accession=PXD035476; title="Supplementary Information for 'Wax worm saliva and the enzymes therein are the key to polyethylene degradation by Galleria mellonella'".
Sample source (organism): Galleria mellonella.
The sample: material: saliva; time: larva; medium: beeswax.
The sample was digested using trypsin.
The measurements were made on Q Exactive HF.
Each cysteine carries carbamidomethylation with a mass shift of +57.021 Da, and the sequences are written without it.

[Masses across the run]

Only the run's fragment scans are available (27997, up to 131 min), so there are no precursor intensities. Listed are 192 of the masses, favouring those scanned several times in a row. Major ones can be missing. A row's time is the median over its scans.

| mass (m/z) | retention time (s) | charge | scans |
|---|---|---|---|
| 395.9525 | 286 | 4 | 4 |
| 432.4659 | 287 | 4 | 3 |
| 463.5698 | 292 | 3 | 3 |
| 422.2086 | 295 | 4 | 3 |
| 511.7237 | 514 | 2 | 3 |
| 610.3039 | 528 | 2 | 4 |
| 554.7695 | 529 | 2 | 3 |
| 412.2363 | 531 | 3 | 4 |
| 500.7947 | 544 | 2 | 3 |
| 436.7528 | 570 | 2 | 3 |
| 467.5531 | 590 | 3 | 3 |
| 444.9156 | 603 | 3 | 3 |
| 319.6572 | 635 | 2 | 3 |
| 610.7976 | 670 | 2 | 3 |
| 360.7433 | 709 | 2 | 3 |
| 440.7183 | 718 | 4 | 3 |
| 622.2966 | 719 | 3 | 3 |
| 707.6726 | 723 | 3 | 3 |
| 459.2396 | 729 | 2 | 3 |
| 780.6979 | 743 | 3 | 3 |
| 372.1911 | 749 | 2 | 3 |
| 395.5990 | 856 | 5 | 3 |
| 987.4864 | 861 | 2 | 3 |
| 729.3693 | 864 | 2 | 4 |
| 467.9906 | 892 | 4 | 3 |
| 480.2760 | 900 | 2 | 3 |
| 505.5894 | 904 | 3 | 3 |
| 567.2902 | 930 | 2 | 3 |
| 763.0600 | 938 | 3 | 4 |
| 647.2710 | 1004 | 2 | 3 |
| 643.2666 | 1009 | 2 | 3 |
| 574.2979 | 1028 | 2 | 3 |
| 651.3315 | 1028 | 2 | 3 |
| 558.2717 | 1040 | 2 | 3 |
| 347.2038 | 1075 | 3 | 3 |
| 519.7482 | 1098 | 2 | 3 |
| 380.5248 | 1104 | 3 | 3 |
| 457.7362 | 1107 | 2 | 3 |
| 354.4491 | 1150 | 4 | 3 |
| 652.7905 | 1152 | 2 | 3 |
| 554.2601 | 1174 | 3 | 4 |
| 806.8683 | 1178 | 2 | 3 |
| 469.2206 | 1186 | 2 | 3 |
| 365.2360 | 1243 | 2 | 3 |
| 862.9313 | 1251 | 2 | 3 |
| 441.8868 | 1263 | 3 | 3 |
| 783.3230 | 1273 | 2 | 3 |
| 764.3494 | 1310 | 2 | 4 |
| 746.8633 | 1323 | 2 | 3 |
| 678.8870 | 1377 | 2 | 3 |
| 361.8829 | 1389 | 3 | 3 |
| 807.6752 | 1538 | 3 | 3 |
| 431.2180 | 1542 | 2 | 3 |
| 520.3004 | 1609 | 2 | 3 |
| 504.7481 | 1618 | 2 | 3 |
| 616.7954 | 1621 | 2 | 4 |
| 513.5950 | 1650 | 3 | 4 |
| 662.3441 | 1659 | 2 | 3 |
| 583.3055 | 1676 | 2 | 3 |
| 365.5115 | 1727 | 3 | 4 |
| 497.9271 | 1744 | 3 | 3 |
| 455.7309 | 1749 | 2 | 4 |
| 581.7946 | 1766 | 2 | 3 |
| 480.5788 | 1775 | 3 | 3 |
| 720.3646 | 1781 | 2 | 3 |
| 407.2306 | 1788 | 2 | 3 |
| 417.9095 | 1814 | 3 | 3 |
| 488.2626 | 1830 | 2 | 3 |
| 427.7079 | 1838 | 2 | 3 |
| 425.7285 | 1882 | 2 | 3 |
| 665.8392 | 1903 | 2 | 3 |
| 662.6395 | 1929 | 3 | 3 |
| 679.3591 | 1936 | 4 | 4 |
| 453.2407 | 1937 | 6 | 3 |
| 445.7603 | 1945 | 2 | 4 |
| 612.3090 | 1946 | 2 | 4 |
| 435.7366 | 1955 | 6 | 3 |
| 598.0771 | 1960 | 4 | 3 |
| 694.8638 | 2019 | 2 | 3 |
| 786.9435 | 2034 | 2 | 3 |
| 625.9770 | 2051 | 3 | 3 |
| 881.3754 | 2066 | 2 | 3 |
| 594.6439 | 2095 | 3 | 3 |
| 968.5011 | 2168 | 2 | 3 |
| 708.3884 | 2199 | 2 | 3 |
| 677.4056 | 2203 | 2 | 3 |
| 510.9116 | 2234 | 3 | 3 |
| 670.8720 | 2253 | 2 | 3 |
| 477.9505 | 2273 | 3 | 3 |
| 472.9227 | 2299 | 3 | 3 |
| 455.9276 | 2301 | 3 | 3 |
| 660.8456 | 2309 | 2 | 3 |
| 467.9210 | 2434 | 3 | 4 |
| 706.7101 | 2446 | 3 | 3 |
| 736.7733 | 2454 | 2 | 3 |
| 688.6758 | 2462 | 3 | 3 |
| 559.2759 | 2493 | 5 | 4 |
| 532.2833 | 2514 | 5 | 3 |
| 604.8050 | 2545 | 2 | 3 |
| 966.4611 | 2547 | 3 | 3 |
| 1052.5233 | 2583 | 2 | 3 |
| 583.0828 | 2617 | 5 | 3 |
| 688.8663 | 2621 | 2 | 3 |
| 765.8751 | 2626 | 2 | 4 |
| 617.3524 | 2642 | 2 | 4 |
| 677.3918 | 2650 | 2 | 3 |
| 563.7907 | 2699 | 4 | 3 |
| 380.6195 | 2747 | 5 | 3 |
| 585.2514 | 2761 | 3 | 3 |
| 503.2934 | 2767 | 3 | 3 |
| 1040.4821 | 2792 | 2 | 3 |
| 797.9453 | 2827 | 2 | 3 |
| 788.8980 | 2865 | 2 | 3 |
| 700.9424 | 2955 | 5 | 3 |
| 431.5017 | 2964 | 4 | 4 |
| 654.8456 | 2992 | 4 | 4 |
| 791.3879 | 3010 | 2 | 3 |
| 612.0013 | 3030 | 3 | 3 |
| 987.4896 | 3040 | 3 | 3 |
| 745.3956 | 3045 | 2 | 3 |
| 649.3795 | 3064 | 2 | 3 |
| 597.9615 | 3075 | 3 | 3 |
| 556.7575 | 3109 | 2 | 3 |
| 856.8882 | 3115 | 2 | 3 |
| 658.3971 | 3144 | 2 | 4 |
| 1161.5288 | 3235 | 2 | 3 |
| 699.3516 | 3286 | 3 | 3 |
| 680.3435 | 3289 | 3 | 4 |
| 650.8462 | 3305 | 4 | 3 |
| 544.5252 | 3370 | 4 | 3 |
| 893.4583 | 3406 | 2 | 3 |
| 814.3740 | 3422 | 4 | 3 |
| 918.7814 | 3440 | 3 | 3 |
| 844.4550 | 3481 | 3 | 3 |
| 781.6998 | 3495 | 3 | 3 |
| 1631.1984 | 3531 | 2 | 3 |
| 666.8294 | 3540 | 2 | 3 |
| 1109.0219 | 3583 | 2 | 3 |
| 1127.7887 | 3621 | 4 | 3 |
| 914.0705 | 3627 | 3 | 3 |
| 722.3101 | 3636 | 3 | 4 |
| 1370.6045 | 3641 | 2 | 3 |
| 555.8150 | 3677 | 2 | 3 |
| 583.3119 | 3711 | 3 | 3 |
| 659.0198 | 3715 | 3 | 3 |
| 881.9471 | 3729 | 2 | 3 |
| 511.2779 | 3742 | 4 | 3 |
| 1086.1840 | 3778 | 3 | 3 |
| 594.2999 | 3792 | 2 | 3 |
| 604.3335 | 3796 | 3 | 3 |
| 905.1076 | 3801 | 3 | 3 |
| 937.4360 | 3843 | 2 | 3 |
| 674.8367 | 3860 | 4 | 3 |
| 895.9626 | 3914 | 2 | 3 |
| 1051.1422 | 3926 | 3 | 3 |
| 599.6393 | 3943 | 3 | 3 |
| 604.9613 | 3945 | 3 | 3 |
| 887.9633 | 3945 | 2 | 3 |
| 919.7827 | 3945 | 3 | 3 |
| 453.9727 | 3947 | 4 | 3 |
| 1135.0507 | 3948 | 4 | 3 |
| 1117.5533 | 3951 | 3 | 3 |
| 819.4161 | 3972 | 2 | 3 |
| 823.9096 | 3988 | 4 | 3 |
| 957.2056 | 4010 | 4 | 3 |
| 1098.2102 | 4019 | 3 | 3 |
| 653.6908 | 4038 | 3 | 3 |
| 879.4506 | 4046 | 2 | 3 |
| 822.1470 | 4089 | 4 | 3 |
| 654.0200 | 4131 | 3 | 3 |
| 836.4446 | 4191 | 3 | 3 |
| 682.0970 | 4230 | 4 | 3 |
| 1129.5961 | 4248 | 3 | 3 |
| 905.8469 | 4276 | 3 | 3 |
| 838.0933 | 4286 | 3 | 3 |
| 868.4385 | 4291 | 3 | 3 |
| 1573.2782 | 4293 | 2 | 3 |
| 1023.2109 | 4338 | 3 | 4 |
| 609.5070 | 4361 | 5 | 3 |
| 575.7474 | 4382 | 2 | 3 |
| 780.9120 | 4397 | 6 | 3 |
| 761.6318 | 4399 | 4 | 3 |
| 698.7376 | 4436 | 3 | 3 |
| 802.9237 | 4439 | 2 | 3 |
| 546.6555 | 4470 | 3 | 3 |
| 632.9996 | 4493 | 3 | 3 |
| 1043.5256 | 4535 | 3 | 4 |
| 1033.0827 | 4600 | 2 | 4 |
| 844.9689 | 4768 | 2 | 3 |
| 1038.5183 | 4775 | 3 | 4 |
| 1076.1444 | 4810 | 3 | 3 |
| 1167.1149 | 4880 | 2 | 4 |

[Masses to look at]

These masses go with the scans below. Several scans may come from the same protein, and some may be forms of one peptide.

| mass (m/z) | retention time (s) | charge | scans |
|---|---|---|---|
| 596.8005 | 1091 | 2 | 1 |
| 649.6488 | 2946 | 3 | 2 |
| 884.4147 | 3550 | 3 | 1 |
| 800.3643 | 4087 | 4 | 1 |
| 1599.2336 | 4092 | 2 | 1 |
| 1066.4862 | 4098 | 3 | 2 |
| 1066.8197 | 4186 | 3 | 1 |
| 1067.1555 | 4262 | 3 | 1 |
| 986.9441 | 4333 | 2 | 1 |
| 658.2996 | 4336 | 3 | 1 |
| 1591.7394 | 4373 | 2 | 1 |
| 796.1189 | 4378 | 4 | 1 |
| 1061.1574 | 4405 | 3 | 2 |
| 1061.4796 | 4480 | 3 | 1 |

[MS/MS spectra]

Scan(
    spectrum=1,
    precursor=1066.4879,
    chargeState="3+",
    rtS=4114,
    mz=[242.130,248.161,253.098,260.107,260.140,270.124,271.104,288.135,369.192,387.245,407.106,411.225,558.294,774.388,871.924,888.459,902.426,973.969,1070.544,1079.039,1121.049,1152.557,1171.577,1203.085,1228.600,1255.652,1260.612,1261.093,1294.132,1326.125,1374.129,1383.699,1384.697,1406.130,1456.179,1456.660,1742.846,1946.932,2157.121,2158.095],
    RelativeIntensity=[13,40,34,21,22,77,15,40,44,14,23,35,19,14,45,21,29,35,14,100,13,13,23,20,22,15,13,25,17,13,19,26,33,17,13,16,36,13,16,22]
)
Peak assignments: y2 248.161 | y3 411.225 | y4 558.294 | y7 902.426 | y11 1383.699 | y14 1742.846 | y14++ 871.924 | y16 1946.932 | y16++ 973.969 | y18++ 1079.039 | y19++ 1152.557 | y20++ 1203.085 | y22++ 1326.125 | y23++ 1406.130 | b2 288.135 | y23-CH4SO++ 1374.129 | b2-H2O 270.124 | b3-H2O 369.192 | a2 260.140 | internal VC 260.107 | internal CMD 407.106 | y11 iso1 1384.697
Likeliest peptide: WTVCMDTM[Oxidation]PLGFPFDRPIDETNFYTK, probability 99%
From: Basic juvenile hormone-suppressible protein 1 (LOC113509921, A0A6J1WF64)

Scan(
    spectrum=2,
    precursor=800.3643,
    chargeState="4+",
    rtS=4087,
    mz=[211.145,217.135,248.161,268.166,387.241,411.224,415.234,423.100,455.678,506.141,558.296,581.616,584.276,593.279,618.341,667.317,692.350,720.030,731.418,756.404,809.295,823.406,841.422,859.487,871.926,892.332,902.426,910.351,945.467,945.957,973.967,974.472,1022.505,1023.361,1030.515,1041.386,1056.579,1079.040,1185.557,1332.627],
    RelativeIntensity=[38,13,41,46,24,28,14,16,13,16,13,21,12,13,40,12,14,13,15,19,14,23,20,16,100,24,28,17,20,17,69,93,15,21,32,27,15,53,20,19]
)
Peak assignments: y2 248.161 | y3 411.224 | y4 558.296 | y7 902.426 | y11++ 692.350 | y13++ 823.406 | y14++ 871.926 | y14+++ 581.616 | y15++ 945.467 | y16++ 973.967 | y17++ 1030.515 | y18++ 1079.040 | b6 809.295 | b7 910.351 | b8 1041.386 | b7-H2O 892.332 | b8-H2O 1023.361 | internal PL 211.145 | internal PLG 268.166 | internal PLGF 415.234 | internal CM[Oxidation]D 423.100 | y16++ iso1 974.472
Likeliest peptide: WTVCM[Oxidation]DTMPLGFPFDRPIDETNFYTK selected as M+1, probability 85%; or another sequence or form, probability 15%
From: Basic juvenile hormone-suppressible protein 1 (LOC113509921, A0A6J1WF64)

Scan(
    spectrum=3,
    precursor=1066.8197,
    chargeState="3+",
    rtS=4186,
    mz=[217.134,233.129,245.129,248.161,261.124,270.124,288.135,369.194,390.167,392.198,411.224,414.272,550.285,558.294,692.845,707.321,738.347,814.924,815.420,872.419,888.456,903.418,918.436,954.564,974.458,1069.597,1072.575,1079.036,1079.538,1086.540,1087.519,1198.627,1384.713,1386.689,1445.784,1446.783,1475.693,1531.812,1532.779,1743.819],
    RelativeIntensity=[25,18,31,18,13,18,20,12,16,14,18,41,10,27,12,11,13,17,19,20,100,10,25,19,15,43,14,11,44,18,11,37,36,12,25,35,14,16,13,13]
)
Peak assignments: y2 248.161 | y3 411.224 | y4 558.294 | y7 903.418 | y11++ 692.845 | y14 1743.819 | y14++ 872.419 | y16++ 974.458 | y18++ 1079.538 | b2 288.135 | b2-H2O 270.124 | b3-H2O 369.194 | internal FPF 392.198
Likeliest peptide: WTVCM[Oxidation]DTMPLGFPFDRPIDETN[Deamidated]FYTK, probability 45%; or WTVCMDTM[Oxidation]PLGFPFDRPIDETN[Deamidated]FYTK, probability 40%
From: Basic juvenile hormone-suppressible protein 1 (LOC113509921, A0A6J1WF64)

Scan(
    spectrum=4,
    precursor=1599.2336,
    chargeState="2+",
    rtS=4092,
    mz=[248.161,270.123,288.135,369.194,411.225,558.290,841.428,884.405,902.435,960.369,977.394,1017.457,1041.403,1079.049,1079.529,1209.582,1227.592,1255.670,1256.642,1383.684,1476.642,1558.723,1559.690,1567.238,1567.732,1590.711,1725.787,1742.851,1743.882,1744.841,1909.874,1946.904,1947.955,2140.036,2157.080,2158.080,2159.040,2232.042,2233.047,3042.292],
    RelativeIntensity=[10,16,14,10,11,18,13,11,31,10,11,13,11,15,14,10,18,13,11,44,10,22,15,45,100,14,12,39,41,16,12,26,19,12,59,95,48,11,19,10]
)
The same neutral mass as scan 1, in a different charge state and at about the same time. A modification may sit on another residue here, which would move the fragments between the two sites. Shared peaks include scan 1's y2, y3, y4, y7, y11, y14, y16 and y18++.
Peak assignments: y2 248.161 | y3 411.225 | y4 558.290 | y7 902.435 | y8 1017.457 | y10 1227.592 | y11 1383.684 | y14 1742.851 | y16 1946.904 | y18 2157.080 | y18++ 1079.049 | b2 288.135 | b8 1041.403 | y7-H2O 884.405 | y10-H2O 1209.582 | y14-NH3 1725.787 | y18-NH3 2140.036 | b2-H2O 270.123 | b3-H2O 369.194 | b8-CH4SO 977.394 | b19-CH4SO 2232.042 | precursor-CH4SO++ 1567.238 | precursor-NH3++ 1590.711 | precursor-CH4SO++ iso1 1567.732 | y18 iso1 2158.080 | b19-CH4SO iso1 2233.047
Likeliest peptide: WTVCM[Oxidation]DTMPLGFPFDRPIDETNFYTK, probability 75%; or WTVCMDTM[Oxidation]PLGFPFDRPIDETNFYTK, probability 15%
From: Basic juvenile hormone-suppressible protein 1 (LOC113509921, A0A6J1WF64)

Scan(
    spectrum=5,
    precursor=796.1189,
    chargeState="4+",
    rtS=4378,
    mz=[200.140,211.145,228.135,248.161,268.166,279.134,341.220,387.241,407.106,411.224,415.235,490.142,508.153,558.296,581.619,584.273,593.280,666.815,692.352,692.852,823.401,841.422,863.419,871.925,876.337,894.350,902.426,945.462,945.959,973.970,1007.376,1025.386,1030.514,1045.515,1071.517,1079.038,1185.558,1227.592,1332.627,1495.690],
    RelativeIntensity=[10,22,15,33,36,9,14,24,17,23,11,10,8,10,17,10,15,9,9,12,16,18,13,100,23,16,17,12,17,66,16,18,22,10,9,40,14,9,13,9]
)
Compared with scan 1, this peptide measures about 16.00 Da lighter. Recurring here: that scan's y2, y3, y4, y7, y14++, y16++ and y18++.
Peak assignments: y2 248.161 | y3 411.224 | y4 558.296 | y7 902.426 | y10 1227.592 | y11++ 692.352 | y13++ 823.401 | y14++ 871.925 | y14+++ 581.619 | y15++ 945.462 | y16++ 973.970 | y17++ 1030.514 | y18++ 1079.038 | b7 894.350 | b8 1025.386 | y14-NH3++ 863.419 | b7-H2O 876.337 | b8-H2O 1007.376 | internal PL 211.145 | internal PLG 268.166 | internal CMD 407.106 | internal PLGF 415.235 | internal CMDT 508.153 | y11++ iso1 692.852 | y15++ iso1 945.959
Likeliest peptide: WTVCMDTMPLGFPFDRPIDETNFYTK, probability 99%
From: Basic juvenile hormone-suppressible protein 1 (LOC113509921, A0A6J1WF64)

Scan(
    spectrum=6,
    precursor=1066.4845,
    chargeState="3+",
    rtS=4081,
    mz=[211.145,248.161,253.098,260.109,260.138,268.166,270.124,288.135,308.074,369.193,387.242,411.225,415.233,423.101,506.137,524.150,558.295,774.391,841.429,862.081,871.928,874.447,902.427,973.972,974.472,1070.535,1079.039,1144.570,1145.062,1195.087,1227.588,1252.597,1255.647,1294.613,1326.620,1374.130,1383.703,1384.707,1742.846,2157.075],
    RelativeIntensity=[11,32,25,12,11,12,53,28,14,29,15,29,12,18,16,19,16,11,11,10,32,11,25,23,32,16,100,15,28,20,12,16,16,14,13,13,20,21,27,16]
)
The same precursor as scan 1. A modification may sit on another residue here, which would move the fragments between the two sites. Shared peaks include scan 1's y3, y4, y7, y11, y14, y14++, y16++ and y18++.
Peak assignments: y2 248.161 | y3 411.225 | y4 558.295 | y7 902.427 | y10 1227.588 | y11 1383.703 | y14 1742.846 | y14++ 871.928 | y16++ 973.972 | y18 2157.075 | y18++ 1079.039 | y19++ 1144.570 | y20++ 1195.087 | y21++ 1252.597 | b2 288.135 | y18-NH3++ 1070.535 | b2-H2O 270.124 | b3-H2O 369.193 | a2 260.138 | internal PL 211.145 | internal VC 260.109 | internal PLG 268.166 | internal CM[Oxidation] 308.074 | internal PLGF 415.233 | internal CM[Oxidation]D 423.101 | internal CM[Oxidation]DT 524.150 | y16++ iso1 974.472 | y19++ iso1 1145.062 | y11 iso1 1384.707
Likeliest peptide: WTVCM[Oxidation]DTMPLGFPFDRPIDETNFYTK, probability 99%
From: Basic juvenile hormone-suppressible protein 1 (LOC113509921, A0A6J1WF64)

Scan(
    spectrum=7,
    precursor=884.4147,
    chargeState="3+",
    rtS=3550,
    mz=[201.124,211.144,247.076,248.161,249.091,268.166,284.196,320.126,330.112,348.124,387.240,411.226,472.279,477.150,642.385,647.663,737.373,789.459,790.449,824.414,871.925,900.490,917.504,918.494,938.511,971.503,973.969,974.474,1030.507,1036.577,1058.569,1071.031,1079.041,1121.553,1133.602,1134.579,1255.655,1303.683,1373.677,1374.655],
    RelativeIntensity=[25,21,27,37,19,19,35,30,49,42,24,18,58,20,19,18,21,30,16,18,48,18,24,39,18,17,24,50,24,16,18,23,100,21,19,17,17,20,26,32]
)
Compared with scan 6, this peptide measures about 546.21 Da lighter. Shared peaks include scan 6's y2, y3, y14++, y16++ and y18++.
Peak assignments: y2 248.161 | y3 411.226 | y14++ 871.925 | y16++ 973.969 | y17++ 1030.507 | y18++ 1079.041 | b2 247.076 | b3 348.124 | b3-H2O 330.112 | b4-H2O 477.150 | a3 320.126 | internal PLG 268.166 | y16++ iso1 974.474
Likeliest peptide: MDTM[Oxidation]PLGFPFDRPIDETNFYTK, probability 90%
From: Basic juvenile hormone-suppressible protein 1 (LOC113509921, A0A6J1WF64)

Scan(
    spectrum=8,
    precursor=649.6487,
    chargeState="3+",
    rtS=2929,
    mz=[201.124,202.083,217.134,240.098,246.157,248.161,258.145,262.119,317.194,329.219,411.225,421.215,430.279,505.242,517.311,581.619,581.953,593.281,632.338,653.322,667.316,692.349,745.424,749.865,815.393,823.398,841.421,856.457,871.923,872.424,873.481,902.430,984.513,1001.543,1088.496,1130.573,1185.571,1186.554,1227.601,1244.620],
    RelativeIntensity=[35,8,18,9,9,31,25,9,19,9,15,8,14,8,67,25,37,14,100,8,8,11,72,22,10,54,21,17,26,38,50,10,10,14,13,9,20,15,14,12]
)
Against scan 5, the neutral mass is about 1234.52 Da lighter. The peaks in common include that scan's y2, y3, y7, y10, y11++, y13++, y14++ and y14+++.
Peak assignments: y2 248.161 | y3 411.225 | y7 902.430 | y10 1227.601 | y11++ 692.349 | y12++ 749.865 | y13++ 823.398 | y14++ 871.923 | y14+++ 581.619 | y14+++ iso1 581.953 | y14++ iso1 872.424
Likeliest peptide: GFPFDRPIDETNFYTK, probability 99%
From: Basic juvenile hormone-suppressible protein 1 (LOC113509921, A0A6J1WF64)

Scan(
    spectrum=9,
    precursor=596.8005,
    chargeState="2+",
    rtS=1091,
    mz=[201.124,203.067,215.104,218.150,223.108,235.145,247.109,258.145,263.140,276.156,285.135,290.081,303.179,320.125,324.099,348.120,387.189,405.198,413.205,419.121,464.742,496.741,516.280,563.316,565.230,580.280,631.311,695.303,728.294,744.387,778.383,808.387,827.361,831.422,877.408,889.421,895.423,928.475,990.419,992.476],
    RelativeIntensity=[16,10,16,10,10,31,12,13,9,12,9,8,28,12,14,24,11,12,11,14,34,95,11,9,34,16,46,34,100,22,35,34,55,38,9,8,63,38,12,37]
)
Peak assignments: y2 218.150 | y5 580.280 | y6 695.303 | y7 808.387 | y8 895.423 | y9 992.476 | y9++ 496.741 | b2 201.124 | y5-CH4SO 516.280 | y7-CH4SO 744.387 | y8-CH4SO 831.422 | y8-H2O 877.408 | y9-CH4SO 928.475 | y9-CH4SO++ 464.742 | internal PSID 413.205
Likeliest peptide: SLPSIDM[Oxidation]NTAK, probability 99%
From: Basic juvenile hormone-suppressible protein 1 (LOC113509921, A0A6J1WF64)

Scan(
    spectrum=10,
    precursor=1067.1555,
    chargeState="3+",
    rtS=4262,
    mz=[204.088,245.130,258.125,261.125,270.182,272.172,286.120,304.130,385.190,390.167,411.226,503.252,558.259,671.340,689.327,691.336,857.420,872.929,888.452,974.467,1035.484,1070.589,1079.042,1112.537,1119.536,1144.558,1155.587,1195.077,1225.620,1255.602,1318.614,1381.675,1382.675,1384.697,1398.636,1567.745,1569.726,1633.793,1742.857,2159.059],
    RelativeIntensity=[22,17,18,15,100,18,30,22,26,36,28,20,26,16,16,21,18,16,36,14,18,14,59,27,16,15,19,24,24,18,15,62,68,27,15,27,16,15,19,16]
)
Peak assignments: y3 411.226 | y14 1742.857 | y18++ 1079.042 | y19++ 1144.558 | y20++ 1195.077 | b2 304.130 | y9-H2O 1112.537 | b2-H2O 286.120 | b3-H2O 385.190
Likeliest peptide: W[Oxidation]TVCMDTMPLGFPFDRPIDETNFYTK selected as M+2, probability 60%; or another sequence or form, probability 40%
From: Basic juvenile hormone-suppressible protein 1 (LOC113509921, A0A6J1WF64), if the peptide is right

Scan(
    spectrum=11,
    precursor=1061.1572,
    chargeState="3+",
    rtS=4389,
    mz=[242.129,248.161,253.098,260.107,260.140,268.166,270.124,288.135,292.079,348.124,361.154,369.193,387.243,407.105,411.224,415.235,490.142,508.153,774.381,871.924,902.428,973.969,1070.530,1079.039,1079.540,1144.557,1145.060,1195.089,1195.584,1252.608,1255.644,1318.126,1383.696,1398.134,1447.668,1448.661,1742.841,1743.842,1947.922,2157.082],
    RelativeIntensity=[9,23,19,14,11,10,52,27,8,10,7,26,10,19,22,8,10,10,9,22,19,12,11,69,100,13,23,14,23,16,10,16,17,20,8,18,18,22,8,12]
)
The same neutral mass as scan 5, in a different charge state and at about the same time. Shared peaks include that scan's y2, y3, y7, y14++, y16++ and y18++.
Peak assignments: y2 248.161 | y3 411.224 | y7 902.428 | y11 1383.696 | y14 1742.841 | y14++ 871.924 | y16++ 973.969 | y18 2157.082 | y18++ 1079.039 | y19++ 1144.557 | y20++ 1195.089 | y21++ 1252.608 | y22++ 1318.126 | y23++ 1398.134 | y24++ 1447.668 | b2 288.135 | y18-NH3++ 1070.530 | b2-H2O 270.124 | b3-H2O 369.193 | a2 260.140 | internal VC 260.107 | internal PLG 268.166 | internal CM 292.079 | internal MDT 348.124 | internal TVC 361.154 | internal CMD 407.105 | internal PLGF 415.235 | internal CMDT 508.153 | y18++ iso1 1079.540 | y19++ iso1 1145.060 | y20++ iso1 1195.584 | y14 iso1 1743.842
Likeliest peptide: WTVCMDTMPLGFPFDRPIDETNFYTK, probability 99%
From: Basic juvenile hormone-suppressible protein 1 (LOC113509921, A0A6J1WF64)

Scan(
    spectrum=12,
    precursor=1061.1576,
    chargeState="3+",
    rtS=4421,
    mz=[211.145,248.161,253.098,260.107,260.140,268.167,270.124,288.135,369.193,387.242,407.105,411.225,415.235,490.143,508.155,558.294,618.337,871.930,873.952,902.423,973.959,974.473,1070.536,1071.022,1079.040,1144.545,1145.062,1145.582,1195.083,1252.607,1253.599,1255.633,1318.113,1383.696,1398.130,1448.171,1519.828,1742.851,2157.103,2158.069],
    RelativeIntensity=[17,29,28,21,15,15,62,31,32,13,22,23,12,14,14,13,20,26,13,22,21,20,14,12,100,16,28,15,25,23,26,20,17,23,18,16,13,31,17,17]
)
Same precursor as scan 11. Recurring here: scan 11's y16++, y18, y18++, y19++, y20++, y21++, y22++ and y23++.
Peak assignments: y2 248.161 | y3 411.225 | y4 558.294 | y7 902.423 | y11 1383.696 | y14 1742.851 | y14++ 871.930 | y16++ 973.959 | y18 2157.103 | y18++ 1079.040 | y19++ 1144.545 | y20++ 1195.083 | y21++ 1252.607 | y22++ 1318.113 | y23++ 1398.130 | b2 288.135 | y18-NH3++ 1070.536 | b2-H2O 270.124 | b3-H2O 369.193 | a2 260.140 | internal PL 211.145 | internal VC 260.107 | internal PLG 268.167 | internal CMD 407.105 | internal PLGF 415.235 | internal CMDT 508.155
Likeliest peptide: WTVCMDTMPLGFPFDRPIDETNFYTK, probability 99%
From: Basic juvenile hormone-suppressible protein 1 (LOC113509921, A0A6J1WF64)

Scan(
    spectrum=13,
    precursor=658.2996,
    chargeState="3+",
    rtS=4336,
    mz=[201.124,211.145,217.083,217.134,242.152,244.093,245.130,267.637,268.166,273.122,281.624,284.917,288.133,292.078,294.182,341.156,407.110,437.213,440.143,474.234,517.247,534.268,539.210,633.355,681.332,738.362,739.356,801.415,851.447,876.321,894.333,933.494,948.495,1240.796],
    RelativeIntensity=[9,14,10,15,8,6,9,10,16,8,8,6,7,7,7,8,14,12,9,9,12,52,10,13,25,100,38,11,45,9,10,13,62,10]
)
Relative to scan 11, the neutral mass is about 1208.57 Da lighter. Shared peaks include scan 11's b2. Shifted by that mass, divided by the ion's charge: scan 11's y14 to 534.268 (y4 here), y14++ to 267.637 (y4++ here), y18 to 948.495 (y8 here).
Peak assignments: y3 437.213 | y4 534.268 | y4++ 267.637 | y5 681.332 | y6 738.362 | y7 851.447 | y8 948.495 | b2 288.133 | b7 894.333 | y2-NH3 273.122 | y4-NH3 517.247 | b7-H2O 876.321 | internal TV 201.124 | internal PL 211.145 | internal DT 217.083 | internal FP-CO 217.134 | internal FP 245.130 | internal PLG 268.166 | internal CM 292.078
Likeliest peptide: WTVCMDTMPLGFPFDR, probability 99%
From: Basic juvenile hormone-suppressible protein 1 (LOC113509921, A0A6J1WF64)

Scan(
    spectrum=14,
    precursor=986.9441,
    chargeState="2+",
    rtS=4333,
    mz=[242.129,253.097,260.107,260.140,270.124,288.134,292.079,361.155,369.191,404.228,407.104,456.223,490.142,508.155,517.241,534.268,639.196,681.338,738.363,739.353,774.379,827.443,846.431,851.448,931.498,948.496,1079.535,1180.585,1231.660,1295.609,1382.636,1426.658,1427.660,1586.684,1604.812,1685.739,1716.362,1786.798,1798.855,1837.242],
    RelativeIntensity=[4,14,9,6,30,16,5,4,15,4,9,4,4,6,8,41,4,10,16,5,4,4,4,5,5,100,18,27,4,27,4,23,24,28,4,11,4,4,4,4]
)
Same neutral mass as scan 13, in a different charge state and at about the same time. Shared peaks include scan 13's b2, y4, y5, y6, y7 and y8.
Peak assignments: y4 534.268 | y5 681.338 | y6 738.363 | y7 851.448 | y8 948.496 | y9 1079.535 | y10 1180.585 | y11 1295.609 | y12 1426.658 | y13 1586.684 | y14 1685.739 | y15 1786.798 | b2 288.134 | y4-NH3 517.241 | b2-H2O 270.124 | b3-H2O 369.191 | a2 260.140 | internal VC 260.107 | internal CM 292.079 | internal TVC 361.155 | internal CMD 407.104 | internal CMDT 508.155 | y12 iso1 1427.660
Likeliest peptide: WTVCMDTMPLGFPFDR, probability 99%
From: Basic juvenile hormone-suppressible protein 1 (LOC113509921, A0A6J1WF64)

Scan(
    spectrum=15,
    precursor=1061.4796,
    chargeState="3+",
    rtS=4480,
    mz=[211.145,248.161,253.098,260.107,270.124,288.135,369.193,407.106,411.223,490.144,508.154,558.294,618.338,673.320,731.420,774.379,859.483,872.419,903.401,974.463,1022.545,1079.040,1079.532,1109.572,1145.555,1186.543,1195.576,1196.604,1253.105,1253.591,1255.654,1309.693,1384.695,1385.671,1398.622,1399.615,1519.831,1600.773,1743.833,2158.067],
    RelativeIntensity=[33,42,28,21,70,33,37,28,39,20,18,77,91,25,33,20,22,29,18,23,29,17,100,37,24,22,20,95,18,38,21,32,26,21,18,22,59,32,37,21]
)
Compared with scan 12, this peptide measures about 0.97 Da heavier. Shared peaks include scan 12's b2, y2, y3 and y4. Moved by the same mass, divided by the ion's charge: that scan's y7 to 903.401, y14 to 1743.833, y14++ to 872.419, y16++ to 974.463, y18 to 2158.067.
Peak assignments: y2 248.161 | y3 411.223 | y4 558.294 | y5 673.320 | y6 774.379 | y7 903.401 | y11 1384.695 | y14 1743.833 | y14++ 872.419 | y16++ 974.463 | y18 2158.067 | y18++ 1079.532 | y20++ 1195.576 | y21++ 1253.105 | y23++ 1398.622 | b2 288.135 | b2-H2O 270.124 | b3-H2O 369.193 | internal PL 211.145 | internal VC 260.107 | internal CMD 407.106 | internal CMDT 508.154
Likeliest peptide: WTVCMDTMPLGFPFDRPIDETN[Deamidated]FYTK, probability 99%
From: Basic juvenile hormone-suppressible protein 1 (LOC113509921, A0A6J1WF64)

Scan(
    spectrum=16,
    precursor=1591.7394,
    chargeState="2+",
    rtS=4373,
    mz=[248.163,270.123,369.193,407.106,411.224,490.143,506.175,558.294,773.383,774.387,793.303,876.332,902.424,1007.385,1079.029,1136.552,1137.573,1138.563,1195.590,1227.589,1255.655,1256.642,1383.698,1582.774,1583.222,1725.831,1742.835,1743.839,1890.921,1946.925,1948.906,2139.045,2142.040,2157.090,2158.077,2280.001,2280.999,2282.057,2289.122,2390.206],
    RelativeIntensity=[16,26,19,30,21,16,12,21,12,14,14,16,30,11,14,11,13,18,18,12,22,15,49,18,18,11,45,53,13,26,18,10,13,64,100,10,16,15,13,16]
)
Peak assignments: y2 248.163 | y3 411.224 | y4 558.294 | y6 773.383 | y7 902.424 | y10 1227.589 | y11 1383.698 | y14 1742.835 | y16 1946.925 | y18 2157.090 | y18++ 1079.029 | b6 793.303 | b19 2280.001 | y14-NH3 1725.831 | y18-H2O 2139.045 | b2-H2O 270.123 | b3-H2O 369.193 | b7-H2O 876.332 | b8-H2O 1007.385 | internal CMD 407.106 | internal VCMD 506.175 | y6 iso1 774.387 | y14 iso1 1743.839 | y18 iso1 2158.077 | b19 iso1 2280.999
Likeliest peptide: WTVCMDTMPLGFPFDRPIDETNFYTK selected as M+1, probability 90%
From: Basic juvenile hormone-suppressible protein 1 (LOC113509921, A0A6J1WF64)

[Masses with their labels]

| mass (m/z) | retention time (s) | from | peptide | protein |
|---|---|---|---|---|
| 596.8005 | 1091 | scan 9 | SLPSIDM[Oxidation]NTAK | Basic juvenile hormone-suppressible protein 1 (A0A6J1WF64) |
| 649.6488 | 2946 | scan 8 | GFPFDRPIDETNFYTK | Basic juvenile hormone-suppressible protein 1 (A0A6J1WF64) |
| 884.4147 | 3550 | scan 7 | MDTM[Oxidation]PLGFPFDRPIDETNFYTK | Basic juvenile hormone-suppressible protein 1 (A0A6J1WF64) |
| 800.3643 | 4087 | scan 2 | WTVCM[Oxidation]DTMPLGFPFDRPIDETNFYTK selected as M+1 | Basic juvenile hormone-suppressible protein 1 (A0A6J1WF64) |
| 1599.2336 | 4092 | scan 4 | WTVCM[Oxidation]DTMPLGFPFDRPIDETNFYTK (site uncertain) | Basic juvenile hormone-suppressible protein 1 (A0A6J1WF64) |
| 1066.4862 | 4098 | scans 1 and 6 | WTVCMDTM[Oxidation]PLGFPFDRPIDETNFYTK | Basic juvenile hormone-suppressible protein 1 (A0A6J1WF64) |
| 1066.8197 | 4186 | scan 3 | WTVCM[Oxidation]DTMPLGFPFDRPIDETN[Deamidated]FYTK (site uncertain) | Basic juvenile hormone-suppressible protein 1 (A0A6J1WF64) |
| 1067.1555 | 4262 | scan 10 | W[Oxidation]TVCMDTMPLGFPFDRPIDETNFYTK selected as M+2 (uncertain) | Basic juvenile hormone-suppressible protein 1 (A0A6J1WF64), if the peptide is right |
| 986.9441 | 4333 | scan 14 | WTVCMDTMPLGFPFDR | Basic juvenile hormone-suppressible protein 1 (A0A6J1WF64) |
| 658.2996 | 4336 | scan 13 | WTVCMDTMPLGFPFDR | Basic juvenile hormone-suppressible protein 1 (A0A6J1WF64) |
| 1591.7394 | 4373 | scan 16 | WTVCMDTMPLGFPFDRPIDETNFYTK selected as M+1 | Basic juvenile hormone-suppressible protein 1 (A0A6J1WF64) |
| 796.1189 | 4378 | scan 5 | WTVCMDTMPLGFPFDRPIDETNFYTK | Basic juvenile hormone-suppressible protein 1 (A0A6J1WF64) |
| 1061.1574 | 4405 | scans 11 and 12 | WTVCMDTMPLGFPFDRPIDETNFYTK | Basic juvenile hormone-suppressible protein 1 (A0A6J1WF64) |
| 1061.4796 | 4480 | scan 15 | WTVCMDTMPLGFPFDRPIDETN[Deamidated]FYTK | Basic juvenile hormone-suppressible protein 1 (A0A6J1WF64) |

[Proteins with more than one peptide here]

- Scans 1, 2, 3, 4, 5, 6, 7, 8, 9, 11, 12, 13, 14, 15 and 16: 5 peptides of Basic juvenile hormone-suppressible protein 1 (LOC113509921, A0A6J1WF64). These scans cover residues 648-658 and 665-690 of its 752 residues. Scan 10 may belong here too.